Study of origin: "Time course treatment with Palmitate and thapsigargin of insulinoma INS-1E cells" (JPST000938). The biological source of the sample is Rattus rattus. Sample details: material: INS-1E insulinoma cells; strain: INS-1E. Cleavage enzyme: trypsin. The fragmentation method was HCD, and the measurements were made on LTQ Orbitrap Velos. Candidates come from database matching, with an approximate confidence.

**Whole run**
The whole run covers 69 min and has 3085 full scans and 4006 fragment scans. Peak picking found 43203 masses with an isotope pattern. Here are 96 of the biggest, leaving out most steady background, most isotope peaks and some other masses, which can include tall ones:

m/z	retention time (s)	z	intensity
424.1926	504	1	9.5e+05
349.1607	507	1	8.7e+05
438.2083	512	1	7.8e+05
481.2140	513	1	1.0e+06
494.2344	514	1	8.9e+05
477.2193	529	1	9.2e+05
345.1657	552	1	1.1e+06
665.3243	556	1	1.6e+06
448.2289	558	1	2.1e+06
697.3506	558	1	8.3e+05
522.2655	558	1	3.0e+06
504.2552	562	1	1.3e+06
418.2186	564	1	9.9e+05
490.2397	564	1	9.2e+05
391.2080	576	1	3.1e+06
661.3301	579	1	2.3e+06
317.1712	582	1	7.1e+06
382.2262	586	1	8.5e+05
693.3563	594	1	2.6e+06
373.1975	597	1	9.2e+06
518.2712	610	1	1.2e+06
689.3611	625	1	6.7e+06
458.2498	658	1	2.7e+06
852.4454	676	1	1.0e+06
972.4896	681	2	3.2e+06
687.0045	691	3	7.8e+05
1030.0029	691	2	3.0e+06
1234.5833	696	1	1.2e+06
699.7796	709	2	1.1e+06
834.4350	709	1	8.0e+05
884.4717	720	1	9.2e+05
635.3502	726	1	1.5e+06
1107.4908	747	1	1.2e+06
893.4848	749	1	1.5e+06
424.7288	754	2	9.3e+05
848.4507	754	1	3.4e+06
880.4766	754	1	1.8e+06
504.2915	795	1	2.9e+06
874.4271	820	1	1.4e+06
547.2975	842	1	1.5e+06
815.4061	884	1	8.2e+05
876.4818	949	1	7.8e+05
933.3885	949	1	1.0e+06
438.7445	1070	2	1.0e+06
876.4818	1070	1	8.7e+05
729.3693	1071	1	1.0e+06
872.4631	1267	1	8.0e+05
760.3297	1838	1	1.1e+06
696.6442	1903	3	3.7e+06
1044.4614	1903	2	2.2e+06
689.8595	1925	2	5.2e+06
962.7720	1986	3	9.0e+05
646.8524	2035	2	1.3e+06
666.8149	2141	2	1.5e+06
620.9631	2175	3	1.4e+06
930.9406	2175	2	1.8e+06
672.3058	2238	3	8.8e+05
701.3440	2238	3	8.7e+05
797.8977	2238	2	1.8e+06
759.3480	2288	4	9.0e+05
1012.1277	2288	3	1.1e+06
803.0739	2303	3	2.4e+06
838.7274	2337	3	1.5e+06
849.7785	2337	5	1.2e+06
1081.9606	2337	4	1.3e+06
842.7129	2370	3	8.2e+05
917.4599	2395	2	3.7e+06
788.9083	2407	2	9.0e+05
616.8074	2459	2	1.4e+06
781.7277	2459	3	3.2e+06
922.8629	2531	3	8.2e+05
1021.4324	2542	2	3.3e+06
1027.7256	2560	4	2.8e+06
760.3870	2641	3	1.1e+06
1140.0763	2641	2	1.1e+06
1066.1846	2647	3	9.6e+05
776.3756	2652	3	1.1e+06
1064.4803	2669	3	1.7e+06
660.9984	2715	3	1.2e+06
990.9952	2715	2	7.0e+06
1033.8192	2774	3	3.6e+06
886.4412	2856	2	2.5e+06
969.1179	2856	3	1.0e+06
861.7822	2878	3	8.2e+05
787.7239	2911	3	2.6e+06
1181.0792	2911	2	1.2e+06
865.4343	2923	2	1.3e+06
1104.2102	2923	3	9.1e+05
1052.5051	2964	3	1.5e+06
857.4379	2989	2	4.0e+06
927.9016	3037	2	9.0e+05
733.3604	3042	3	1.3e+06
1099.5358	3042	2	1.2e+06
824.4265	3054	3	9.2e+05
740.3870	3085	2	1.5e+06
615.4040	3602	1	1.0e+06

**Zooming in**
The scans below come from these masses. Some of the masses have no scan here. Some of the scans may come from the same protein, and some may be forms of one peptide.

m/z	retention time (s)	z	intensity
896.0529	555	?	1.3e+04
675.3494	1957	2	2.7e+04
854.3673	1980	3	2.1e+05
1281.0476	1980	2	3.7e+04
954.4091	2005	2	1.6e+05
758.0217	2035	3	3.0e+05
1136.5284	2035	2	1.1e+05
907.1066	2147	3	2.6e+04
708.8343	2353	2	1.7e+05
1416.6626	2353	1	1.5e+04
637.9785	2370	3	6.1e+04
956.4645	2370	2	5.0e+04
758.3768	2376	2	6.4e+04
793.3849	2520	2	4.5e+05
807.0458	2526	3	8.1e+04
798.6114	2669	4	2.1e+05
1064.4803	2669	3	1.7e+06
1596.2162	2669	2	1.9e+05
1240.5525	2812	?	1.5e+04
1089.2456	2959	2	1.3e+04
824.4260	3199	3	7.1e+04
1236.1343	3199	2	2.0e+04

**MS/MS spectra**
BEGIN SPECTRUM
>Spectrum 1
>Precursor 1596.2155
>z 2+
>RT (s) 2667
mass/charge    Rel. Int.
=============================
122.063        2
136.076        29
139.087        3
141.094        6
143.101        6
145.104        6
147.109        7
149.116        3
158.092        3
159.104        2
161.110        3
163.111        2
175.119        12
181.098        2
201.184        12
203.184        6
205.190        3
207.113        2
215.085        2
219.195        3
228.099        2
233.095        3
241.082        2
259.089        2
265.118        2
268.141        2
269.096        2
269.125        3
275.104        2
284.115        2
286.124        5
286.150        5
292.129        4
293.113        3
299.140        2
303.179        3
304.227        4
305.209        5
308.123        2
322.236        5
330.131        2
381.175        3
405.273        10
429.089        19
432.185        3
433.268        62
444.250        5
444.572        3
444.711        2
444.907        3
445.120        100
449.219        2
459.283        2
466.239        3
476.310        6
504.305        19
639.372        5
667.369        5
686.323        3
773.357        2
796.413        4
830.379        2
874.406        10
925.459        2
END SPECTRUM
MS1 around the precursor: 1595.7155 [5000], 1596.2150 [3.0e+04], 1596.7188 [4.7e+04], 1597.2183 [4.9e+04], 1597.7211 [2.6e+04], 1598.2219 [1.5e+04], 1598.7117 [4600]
Assignments:
- 175.12: y1 +R
- 303.18: y2 +Q
- 466.24: y3 +Y
- 686.32: y5 +GY
- 773.36: y6 +S
- 874.41: y7 +T
- 433.27: b1 +[iTRAQ8plex]-Q
- 504.31: b2 +A
- 667.37: b3 +Y
- 796.41: b4 +E
- 925.46: b5 +E
- 158.09: y1-NH3
- 286.15: y2-NH3
- 449.22: y3-NH3
- 405.27: a1
- 476.31: a2
- 639.37: a3
- 241.08: int. EE-H2O
- 259.09: int. EE
- 265.12: int. YE-CO
- 275.10: int. YE-H2O
- 292.13: int. YQ
- 293.11: int. YE
- 308.12: int. YGS
- 330.13: int. DDV
- 136.08: imm Y
- 305.21: cleaved tag
Putative peptide: [iTRAQ8plex]-QAYEEEYGSNLEDDVVGDTSGYYQR
Estimated confidence: strong, 90%
Other candidates: none in contention

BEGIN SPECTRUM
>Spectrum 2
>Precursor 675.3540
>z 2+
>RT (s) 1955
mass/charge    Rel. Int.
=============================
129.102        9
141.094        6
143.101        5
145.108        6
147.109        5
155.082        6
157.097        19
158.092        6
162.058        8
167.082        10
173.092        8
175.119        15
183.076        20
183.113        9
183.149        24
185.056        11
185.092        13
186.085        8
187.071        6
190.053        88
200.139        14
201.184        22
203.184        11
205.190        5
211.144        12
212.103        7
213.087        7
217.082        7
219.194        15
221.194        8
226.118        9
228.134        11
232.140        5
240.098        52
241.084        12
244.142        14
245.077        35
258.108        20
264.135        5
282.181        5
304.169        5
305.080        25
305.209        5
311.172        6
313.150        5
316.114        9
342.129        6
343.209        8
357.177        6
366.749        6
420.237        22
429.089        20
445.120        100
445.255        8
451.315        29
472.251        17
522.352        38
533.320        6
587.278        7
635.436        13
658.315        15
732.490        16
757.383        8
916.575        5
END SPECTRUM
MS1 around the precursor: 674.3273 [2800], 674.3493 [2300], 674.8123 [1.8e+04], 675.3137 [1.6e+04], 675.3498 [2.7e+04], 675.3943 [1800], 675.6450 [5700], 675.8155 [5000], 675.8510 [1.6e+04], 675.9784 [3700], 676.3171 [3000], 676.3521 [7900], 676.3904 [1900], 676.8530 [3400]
Assignments:
- 451.32: y1 +K[iTRAQ8plex]
- 522.35: y2 +A
- 635.44: y3 +L
- 732.49: y4 +P
- 366.75: y4^2
- 916.58: y6 +PS
- 190.05: b1 +[Acetyl]-M[Oxidation]
- 305.08: b2 +D
- 241.08: b2-CH4SO
- 162.06: a1
- 282.18: int. PLA
- 342.13: int. DEP
- 305.21: cleaved tag
Putative peptide: [Acetyl]-M[Oxidation]DEPSPLAK[iTRAQ8plex]
Estimated confidence: strong, 90%
Other candidates: none in contention

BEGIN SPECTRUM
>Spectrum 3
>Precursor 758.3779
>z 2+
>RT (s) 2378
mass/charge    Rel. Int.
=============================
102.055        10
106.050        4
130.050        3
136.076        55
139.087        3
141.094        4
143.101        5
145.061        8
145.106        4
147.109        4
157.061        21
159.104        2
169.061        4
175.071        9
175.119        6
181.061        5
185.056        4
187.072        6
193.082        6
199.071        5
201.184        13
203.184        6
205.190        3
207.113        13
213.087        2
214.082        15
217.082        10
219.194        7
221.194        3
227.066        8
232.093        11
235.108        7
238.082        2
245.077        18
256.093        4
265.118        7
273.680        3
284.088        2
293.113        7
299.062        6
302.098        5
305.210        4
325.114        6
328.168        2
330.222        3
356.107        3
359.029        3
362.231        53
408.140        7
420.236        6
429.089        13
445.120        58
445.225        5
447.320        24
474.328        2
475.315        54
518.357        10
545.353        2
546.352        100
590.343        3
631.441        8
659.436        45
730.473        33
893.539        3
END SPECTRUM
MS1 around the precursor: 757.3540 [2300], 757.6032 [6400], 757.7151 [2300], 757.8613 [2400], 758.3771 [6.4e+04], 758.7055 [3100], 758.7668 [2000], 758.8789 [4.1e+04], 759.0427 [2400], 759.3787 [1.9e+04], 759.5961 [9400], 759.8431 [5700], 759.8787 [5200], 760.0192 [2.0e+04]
Assignments:
- 106.05: y1 +S
- 193.08: y2 +S
- 362.23: b1 +[iTRAQ8plex]-G
- 475.32: b2 +I
- 546.35: b3 +A
- 659.44: b4 +I
- 730.47: b5 +A
- 893.54: b6 +Y
- 175.07: y2-H2O
- 232.09: y3-H2O
- 447.32: a2
- 518.36: a3
- 631.44: a4
- 145.06: int. GS
- 169.06: int. EG-H2O
- 187.07: int. EG
- 207.11: int. AY-CO
- 217.08: int. ED-CO
- 227.07: int. ED-H2O
- 235.11: int. AY
- 245.08: int. ED
- 265.12: int. YE-CO
- 284.09: int. DEG-H2O
- 293.11: int. YE
- 302.10: int. DEG
- 408.14: int. YED
- 102.06: imm E
- 136.08: imm Y
- 305.21: cleaved tag
Putative peptide: [iTRAQ8plex]-GIAIAYEDEGSS
Estimated confidence: very strong, 99%
Other candidates: none in contention

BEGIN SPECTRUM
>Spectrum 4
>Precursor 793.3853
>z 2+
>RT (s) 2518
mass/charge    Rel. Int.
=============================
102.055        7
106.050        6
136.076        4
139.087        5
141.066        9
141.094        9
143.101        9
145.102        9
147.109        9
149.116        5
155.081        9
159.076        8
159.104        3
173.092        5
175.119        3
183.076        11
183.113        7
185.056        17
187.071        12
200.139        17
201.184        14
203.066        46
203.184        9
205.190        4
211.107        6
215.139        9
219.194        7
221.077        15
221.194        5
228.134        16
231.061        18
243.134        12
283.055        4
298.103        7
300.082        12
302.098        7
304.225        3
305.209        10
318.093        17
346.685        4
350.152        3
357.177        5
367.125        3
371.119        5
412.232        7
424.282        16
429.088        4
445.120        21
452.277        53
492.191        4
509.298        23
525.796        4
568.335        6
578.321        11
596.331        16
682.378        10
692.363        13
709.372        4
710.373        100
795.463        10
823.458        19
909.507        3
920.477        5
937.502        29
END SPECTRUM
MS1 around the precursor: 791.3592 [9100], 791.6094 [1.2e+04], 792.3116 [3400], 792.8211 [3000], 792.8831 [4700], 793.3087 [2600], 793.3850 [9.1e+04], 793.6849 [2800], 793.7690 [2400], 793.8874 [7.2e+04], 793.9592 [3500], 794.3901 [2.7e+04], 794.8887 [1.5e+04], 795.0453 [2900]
Assignments:
- 106.05: y1 +S
- 221.08: y2 +D
- 452.28: b1 +[iTRAQ8plex]-F
- 509.30: b2 +G
- 596.33: b3 +S
- 710.37: b4 +N
- 823.46: b5 +I
- 937.50: b6 +N
- 203.07: y2-H2O
- 318.09: y3-H2O
- 578.32: b3-H2O
- 692.36: b4-H2O
- 920.48: b6-NH3
- 424.28: a1
- 568.34: a3
- 682.38: a4
- 795.46: a5
- 909.51: a6
- 159.08: int. AD-CO
- 187.07: int. AD
- 200.14: int. NI-CO
- 215.14: int. LE-CO
- 228.13: int. NI
- 231.06: int. DD
- 243.13: int. LE
- 302.10: int. ADD
- 357.18: int. NLE
- 102.06: imm E
- 305.21: cleaved tag
Putative peptide: [iTRAQ8plex]-FGSNINLEADDS
Estimated confidence: very strong, 99%
Other candidates: none in contention

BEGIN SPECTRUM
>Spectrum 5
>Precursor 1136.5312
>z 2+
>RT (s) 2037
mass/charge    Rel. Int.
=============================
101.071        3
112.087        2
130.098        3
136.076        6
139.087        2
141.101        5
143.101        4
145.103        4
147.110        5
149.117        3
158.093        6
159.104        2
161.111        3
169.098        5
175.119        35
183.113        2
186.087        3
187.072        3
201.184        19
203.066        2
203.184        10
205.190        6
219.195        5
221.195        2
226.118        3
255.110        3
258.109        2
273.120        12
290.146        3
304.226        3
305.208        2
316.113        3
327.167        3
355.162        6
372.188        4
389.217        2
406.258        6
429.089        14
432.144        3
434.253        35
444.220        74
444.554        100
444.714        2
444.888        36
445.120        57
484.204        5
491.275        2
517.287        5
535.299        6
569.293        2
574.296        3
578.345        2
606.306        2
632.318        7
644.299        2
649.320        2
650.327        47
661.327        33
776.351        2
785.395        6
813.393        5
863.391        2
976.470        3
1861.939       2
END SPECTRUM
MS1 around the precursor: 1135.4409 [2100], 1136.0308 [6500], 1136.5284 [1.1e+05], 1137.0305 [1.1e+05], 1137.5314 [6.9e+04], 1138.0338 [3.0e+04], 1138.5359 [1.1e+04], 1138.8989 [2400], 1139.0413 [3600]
Assignments:
- 175.12: y1 +R
- 290.15: y2 +D
- 389.22: y3 +V
- 574.30: y5 +GQ
- 661.33: y6 +S
- 776.35: y7 +D
- 863.39: y8 +S
- 976.47: y9 +L
- 434.25: b1 +[iTRAQ8plex]-E
- 535.30: b2 +T
- 650.33: b3 +D
- 813.39: b4 +Y
- 158.09: y1-NH3
- 273.12: y2-NH3
- 372.19: y3-NH3
- 644.30: y6-NH3
- 632.32: b3-H2O
- 406.26: a1
- 785.40: a4
- 226.12: int. PAG
- 258.11: int. AGE
- 316.11: int. GEE
- 355.16: int. PAGE
- 484.20: int. PAGEE
- 101.07: imm Q
- 112.09: imm R-NH3
- 136.08: imm Y
- 305.21: cleaved tag
Putative peptide: [iTRAQ8plex]-ETDYPAGEELSDSGQVDR
Estimated confidence: very strong, 99%
Other candidates: none in contention

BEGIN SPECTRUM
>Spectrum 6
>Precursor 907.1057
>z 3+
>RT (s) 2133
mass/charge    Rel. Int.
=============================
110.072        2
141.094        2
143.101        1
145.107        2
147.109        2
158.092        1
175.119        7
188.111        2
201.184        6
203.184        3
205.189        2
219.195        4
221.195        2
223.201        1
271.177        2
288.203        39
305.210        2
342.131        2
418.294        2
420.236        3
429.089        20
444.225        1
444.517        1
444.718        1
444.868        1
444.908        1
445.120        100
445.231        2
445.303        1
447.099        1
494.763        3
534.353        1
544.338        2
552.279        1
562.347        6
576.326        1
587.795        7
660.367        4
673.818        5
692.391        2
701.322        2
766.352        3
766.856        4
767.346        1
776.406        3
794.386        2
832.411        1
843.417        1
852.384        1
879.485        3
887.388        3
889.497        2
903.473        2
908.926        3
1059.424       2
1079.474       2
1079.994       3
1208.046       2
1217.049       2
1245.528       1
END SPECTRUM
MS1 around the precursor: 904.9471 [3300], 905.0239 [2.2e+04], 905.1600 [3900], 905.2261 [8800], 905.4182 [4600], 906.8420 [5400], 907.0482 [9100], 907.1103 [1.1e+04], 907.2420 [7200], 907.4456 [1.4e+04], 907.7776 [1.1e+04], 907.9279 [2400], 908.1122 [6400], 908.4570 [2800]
Assignments:
- 175.12: y1 +R
- 288.20: y2 +L
- 660.37: y6
- 832.41: y8 +GD
- 494.76: y9^2 +R
- 552.28: y10^2 +D
- 587.80: y11^2 +A
- 673.82: y13^2 +GD
- 766.35: y15^2 +AN
- 852.38: y17^2 +GD
- 908.93: y18^2 +L
- 562.35: b2 +[Acetyl]-SK[iTRAQ8plex]
- 903.47: b5 +PED
- 158.09: y1-NH3
- 271.18: y2-NH3
- 544.34: b2-H2O
- 1208.05: b21-NH3^2
- 534.35: a2
- 342.13: int. PED
- 305.21: cleaved tag
- 766.86: y15^2 isotope
- 767.35: y15^2 2nd isotope
Putative peptide: [Acetyl]-SK[iTRAQ8plex]PEDLGDANGDADRGDLSGDLR
Estimated confidence: very strong, 99%
Other candidates: none in contention

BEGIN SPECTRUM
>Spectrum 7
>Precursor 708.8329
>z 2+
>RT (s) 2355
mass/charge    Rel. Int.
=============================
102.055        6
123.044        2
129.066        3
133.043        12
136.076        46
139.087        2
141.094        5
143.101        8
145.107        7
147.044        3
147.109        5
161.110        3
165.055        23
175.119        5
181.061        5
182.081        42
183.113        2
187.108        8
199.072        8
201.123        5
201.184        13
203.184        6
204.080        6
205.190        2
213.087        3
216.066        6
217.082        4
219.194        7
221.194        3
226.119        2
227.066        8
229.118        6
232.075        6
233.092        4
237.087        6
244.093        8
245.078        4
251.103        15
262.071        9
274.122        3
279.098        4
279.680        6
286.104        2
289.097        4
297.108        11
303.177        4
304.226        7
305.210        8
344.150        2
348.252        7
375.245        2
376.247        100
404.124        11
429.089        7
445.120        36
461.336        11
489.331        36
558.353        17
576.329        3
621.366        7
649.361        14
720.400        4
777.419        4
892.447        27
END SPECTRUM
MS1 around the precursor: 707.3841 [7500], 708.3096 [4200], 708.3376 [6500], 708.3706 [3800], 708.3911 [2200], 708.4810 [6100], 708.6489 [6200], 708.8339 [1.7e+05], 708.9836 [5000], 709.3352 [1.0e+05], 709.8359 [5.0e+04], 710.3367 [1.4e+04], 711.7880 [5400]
Assignments:
- 182.08: y1 +Y
- 297.11: y2 +D
- 376.25: b1 +[iTRAQ8plex]-A
- 489.33: b2 +I
- 649.36: b3 +C[Carbamidomethyl]
- 720.40: b4 +A
- 777.42: b5 +G
- 892.45: b6 +D
- 279.10: y2-H2O
- 348.25: a1
- 461.34: a2
- 621.37: a3
- 129.07: int. AG
- 201.12: int. VE-CO
- 204.08: int. C[Carbamidomethyl]A-CO
- 217.08: int. ED-CO
- 227.07: int. ED-H2O
- 229.12: int. VE
- 232.08: int. C[Carbamidomethyl]A
- 244.09: int. AGD
- 245.08: int. ED
- 274.12: int. IC[Carbamidomethyl]
- 289.10: int. C[Carbamidomethyl]AG
- 344.15: int. DVE
- 404.12: int. C[Carbamidomethyl]AGD
- 102.06: imm E
- 133.04: imm C(cam)
- 136.08: imm Y
- 305.21: cleaved tag
Putative peptide: [iTRAQ8plex]-AIC[Carbamidomethyl]AGDVEDY
Estimated confidence: very strong, 99%
Other candidates: none in contention

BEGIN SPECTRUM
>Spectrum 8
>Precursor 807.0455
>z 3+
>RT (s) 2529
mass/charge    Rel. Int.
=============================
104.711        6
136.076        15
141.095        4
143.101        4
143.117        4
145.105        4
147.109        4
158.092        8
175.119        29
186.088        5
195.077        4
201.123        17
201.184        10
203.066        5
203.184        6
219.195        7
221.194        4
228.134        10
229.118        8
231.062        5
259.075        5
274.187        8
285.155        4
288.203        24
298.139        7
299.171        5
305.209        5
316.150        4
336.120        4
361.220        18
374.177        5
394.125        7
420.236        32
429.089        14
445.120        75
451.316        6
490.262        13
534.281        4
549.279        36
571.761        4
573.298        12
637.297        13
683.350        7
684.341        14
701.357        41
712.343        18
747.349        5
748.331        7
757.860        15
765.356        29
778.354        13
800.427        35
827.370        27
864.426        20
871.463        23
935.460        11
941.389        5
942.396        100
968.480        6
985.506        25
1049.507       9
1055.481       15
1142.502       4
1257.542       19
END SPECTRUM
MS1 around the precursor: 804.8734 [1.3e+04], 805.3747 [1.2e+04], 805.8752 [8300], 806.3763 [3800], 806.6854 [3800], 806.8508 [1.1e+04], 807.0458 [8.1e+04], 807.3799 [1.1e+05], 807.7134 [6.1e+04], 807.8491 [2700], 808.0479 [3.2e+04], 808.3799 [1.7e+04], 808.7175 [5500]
Assignments:
- 175.12: y1 +R
- 274.19: y2 +V
- 361.22: y3 +S
- 490.26: y4 +E
- 637.30: y5 +M[Oxidation]
- 765.36: y6 +Q
- 864.43: y7 +V
- 935.46: y8 +A
- 1049.51: y9 +N
- 420.24: b1 +[iTRAQ8plex]-D
- 549.28: b2 +E
- 712.34: b3 +Y
- 827.37: b4 +D
- 942.40: b5 +D
- 1055.48: b6 +L
- 1142.50: b7 +S
- 1257.54: b8 +D
- 158.09: y1-NH3
- 573.30: y5-CH4SO
- 701.36: y6-CH4SO
- 747.35: y6-H2O
- 748.33: y6-NH3
- 374.18: y6-H2O^2
- 800.43: y7-CH4SO
- 871.46: y8-CH4SO
- 985.51: y9-CH4SO
- 186.09: int. NA
- 201.12: int. LS
- 203.07: int. SD
- 228.13: int. LN
- 229.12: int. DL
- 231.06: int. DD
- 285.16: int. NAV
- 298.14: int. DLS-H2O
- 299.17: int. LNA
- 316.15: int. DLS
- 394.13: int. YDD
- 136.08: imm Y
- 305.21: cleaved tag
Putative peptide: [iTRAQ8plex]-DEYDDLSDLNAVQM[Oxidation]ESVR
Estimated confidence: very strong, 99%
Other candidates: none in contention

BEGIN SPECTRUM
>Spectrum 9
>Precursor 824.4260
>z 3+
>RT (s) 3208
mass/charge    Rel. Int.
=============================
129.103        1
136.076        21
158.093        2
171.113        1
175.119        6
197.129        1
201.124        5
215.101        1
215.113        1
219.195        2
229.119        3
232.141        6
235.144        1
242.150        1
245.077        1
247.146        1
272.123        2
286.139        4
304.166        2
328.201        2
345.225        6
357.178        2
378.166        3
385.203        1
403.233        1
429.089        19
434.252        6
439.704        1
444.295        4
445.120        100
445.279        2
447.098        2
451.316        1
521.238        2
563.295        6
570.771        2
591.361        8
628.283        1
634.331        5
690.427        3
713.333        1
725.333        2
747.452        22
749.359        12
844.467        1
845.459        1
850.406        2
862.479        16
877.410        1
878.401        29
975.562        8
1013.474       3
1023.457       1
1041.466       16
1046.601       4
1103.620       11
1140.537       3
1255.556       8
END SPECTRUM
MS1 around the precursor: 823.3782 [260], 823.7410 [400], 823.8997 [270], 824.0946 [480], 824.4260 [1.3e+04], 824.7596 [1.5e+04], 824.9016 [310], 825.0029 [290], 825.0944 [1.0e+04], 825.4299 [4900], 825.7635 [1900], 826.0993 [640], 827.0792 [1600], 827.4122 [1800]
Assignments:
- 175.12: y1 +R
- 232.14: y2 +G
- 345.23: y3 +L
- 444.30: y4 +V
- 591.36: y5 +F
- 690.43: y6 +V
- 747.45: y7 +G
- 862.48: y8 +N[Deamidated]
- 975.56: y9 +L
- 1046.60: y10 +A
- 1103.62: y11 +G
- 434.25: b1 +[iTRAQ8plex]-E
- 563.30: b2 +E
- 634.33: b3 +A
- 749.36: b4 +D
- 878.40: b5 +E
- 1041.47: b6 +Y
- 1140.54: b7 +V
- 1255.56: b8 +D
- 158.09: y1-NH3
- 215.11: y2-NH3
- 328.20: y3-NH3
- 845.46: y8-NH3
- 1023.46: b6-H2O
- 850.41: a5
- 1013.47: a6
- 171.11: int. IG
- 201.12: int. DI-CO
- 215.10: int. VD
- 229.12: int. DI
- 242.15: int. IGA
- 245.08: int. DE
- 247.15: int. VF
- 272.12: int. N[Deamidated]GV
- 286.14: int. DIG
- 304.17: int. GVF
- 357.18: int. DIGA
- 378.17: int. YVD
- 385.20: int. VDIG
- 403.23: int. GVFV
- 136.08: imm Y
Putative peptide: [iTRAQ8plex]-EEADEYVDIGALN[Deamidated]GVFVLGR
Estimated confidence: very strong, 99%
Other candidates: none in contention

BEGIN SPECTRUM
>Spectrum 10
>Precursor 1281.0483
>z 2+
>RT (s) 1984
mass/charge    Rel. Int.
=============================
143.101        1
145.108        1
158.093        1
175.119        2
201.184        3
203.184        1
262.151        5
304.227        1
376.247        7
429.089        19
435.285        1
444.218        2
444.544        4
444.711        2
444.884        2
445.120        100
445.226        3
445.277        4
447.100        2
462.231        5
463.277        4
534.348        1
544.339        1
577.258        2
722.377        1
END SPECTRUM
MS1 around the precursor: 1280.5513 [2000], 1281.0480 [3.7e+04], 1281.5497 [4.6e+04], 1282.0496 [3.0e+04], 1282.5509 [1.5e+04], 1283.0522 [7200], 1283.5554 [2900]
Assignments:
- 175.12: y1 +R
- 262.15: y2 +S
- 462.23: y4 +AE
- 577.26: y5 +D
- 376.25: b1 +[iTRAQ8plex]-A
- 463.28: b2 +S
- 722.38: b4 +VC[Carbamidomethyl]
- 158.09: y1-NH3
- 444.22: y4-H2O
- 445.28: b2-H2O
- 544.34: b3-H2O
- 435.29: a2
- 534.35: a3
Putative peptide: [iTRAQ8plex]-ASVC[Carbamidomethyl]AEAYNPDEEEDDAESR
Estimated confidence: strong, 90%
Other candidates: none in contention

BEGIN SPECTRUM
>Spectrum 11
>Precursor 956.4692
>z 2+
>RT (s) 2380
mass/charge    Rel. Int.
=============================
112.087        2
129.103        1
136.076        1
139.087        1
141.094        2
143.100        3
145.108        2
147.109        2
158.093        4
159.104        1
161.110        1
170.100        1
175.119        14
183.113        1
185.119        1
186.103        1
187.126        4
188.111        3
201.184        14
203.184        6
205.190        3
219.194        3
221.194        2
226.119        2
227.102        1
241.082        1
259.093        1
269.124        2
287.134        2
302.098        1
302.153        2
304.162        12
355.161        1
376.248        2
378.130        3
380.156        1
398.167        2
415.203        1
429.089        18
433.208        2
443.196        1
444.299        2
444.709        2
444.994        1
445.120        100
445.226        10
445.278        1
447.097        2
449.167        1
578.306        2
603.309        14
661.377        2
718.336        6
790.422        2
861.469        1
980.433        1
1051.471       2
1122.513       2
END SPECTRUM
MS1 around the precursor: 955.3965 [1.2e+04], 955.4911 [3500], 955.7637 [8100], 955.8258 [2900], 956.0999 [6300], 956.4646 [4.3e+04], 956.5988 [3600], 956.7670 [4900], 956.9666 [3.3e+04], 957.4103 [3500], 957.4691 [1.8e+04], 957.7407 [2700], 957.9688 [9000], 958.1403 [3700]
Assignments:
- 175.12: y1 +R
- 304.16: y2 +E
- 433.21: y3 +E
- 603.31: y5 +AV
- 718.34: y6 +D
- 980.43: y8 +FD
- 1051.47: y9 +A
- 1122.51: y10 +A
- 661.38: b3 +[Acetyl]-ADK[iTRAQ8plex]
- 790.42: b4 +E
- 861.47: b5 +A
- 158.09: y1-NH3
- 287.13: y2-NH3
- 302.10: int. DDA
- 378.13: int. FDD
- 449.17: int. AFDD
- 112.09: imm R-NH3
Putative peptide: [Acetyl]-ADK[iTRAQ8plex]EAAFDDAVEER
Estimated confidence: very strong, 99%
Other candidates: none in contention

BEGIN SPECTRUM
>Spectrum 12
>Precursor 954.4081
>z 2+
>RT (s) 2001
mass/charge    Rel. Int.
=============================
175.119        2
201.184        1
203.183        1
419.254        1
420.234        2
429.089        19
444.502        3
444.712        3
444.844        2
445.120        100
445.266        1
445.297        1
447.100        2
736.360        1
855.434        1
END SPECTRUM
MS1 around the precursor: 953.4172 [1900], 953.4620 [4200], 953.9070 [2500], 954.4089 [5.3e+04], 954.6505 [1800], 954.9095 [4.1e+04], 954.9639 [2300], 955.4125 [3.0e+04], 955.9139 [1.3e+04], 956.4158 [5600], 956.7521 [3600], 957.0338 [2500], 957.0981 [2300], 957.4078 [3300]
Assignments: none made
Putative peptide: no reliable match

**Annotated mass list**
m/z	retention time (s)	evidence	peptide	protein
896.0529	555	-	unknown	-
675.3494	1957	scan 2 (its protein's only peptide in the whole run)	[Acetyl]-M[Oxidation]DEPSPLAK[iTRAQ8plex]	Acaca (rests on one peptide)
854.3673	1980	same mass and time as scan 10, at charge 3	[iTRAQ8plex]-ASVC[Carbamidomethyl]AEAYNPDEEEDDAESR	Prkar2b
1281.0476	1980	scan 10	[iTRAQ8plex]-ASVC[Carbamidomethyl]AEAYNPDEEEDDAESR	Prkar2b
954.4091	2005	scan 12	unknown	-
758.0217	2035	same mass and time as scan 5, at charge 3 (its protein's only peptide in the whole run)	[iTRAQ8plex]-ETDYPAGEELSDSGQVDR	Spag9 (rests on one peptide)
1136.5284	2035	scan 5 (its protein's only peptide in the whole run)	[iTRAQ8plex]-ETDYPAGEELSDSGQVDR	Spag9 (rests on one peptide)
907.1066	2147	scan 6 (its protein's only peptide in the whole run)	[Acetyl]-SK[iTRAQ8plex]PEDLGDANGDADRGDLSGDLR	Acot8 (rests on one peptide)
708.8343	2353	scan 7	[iTRAQ8plex]-AIC[Carbamidomethyl]AGDVEDY	Anxa10
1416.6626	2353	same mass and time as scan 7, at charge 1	[iTRAQ8plex]-AIC[Carbamidomethyl]AGDVEDY	Anxa10
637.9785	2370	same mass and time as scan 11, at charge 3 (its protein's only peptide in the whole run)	[Acetyl]-ADK[iTRAQ8plex]EAAFDDAVEER	Rbbp7 (rests on one peptide)
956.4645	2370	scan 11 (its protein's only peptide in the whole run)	[Acetyl]-ADK[iTRAQ8plex]EAAFDDAVEER	Rbbp7 (rests on one peptide)
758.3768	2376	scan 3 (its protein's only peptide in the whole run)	[iTRAQ8plex]-GIAIAYEDEGSS	Dph2 (rests on one peptide)
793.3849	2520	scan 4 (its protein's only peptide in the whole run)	[iTRAQ8plex]-FGSNINLEADDS	Pfdn4 (rests on one peptide)
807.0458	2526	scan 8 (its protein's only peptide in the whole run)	[iTRAQ8plex]-DEYDDLSDLNAVQM[Oxidation]ESVR	Pgrmc2 (rests on one peptide)
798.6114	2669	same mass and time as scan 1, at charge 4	[iTRAQ8plex]-QAYEEEYGSNLEDDVVGDTSGYYQR	Anxa5
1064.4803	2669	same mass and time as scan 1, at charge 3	[iTRAQ8plex]-QAYEEEYGSNLEDDVVGDTSGYYQR	Anxa5
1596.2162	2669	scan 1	[iTRAQ8plex]-QAYEEEYGSNLEDDVVGDTSGYYQR	Anxa5
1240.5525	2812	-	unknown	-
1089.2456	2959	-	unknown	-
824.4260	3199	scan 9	[iTRAQ8plex]-EEADEYVDIGALN[Deamidated]GVFVLGR	Acly
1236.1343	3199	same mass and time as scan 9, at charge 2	[iTRAQ8plex]-EEADEYVDIGALN[Deamidated]GVFVLGR	Acly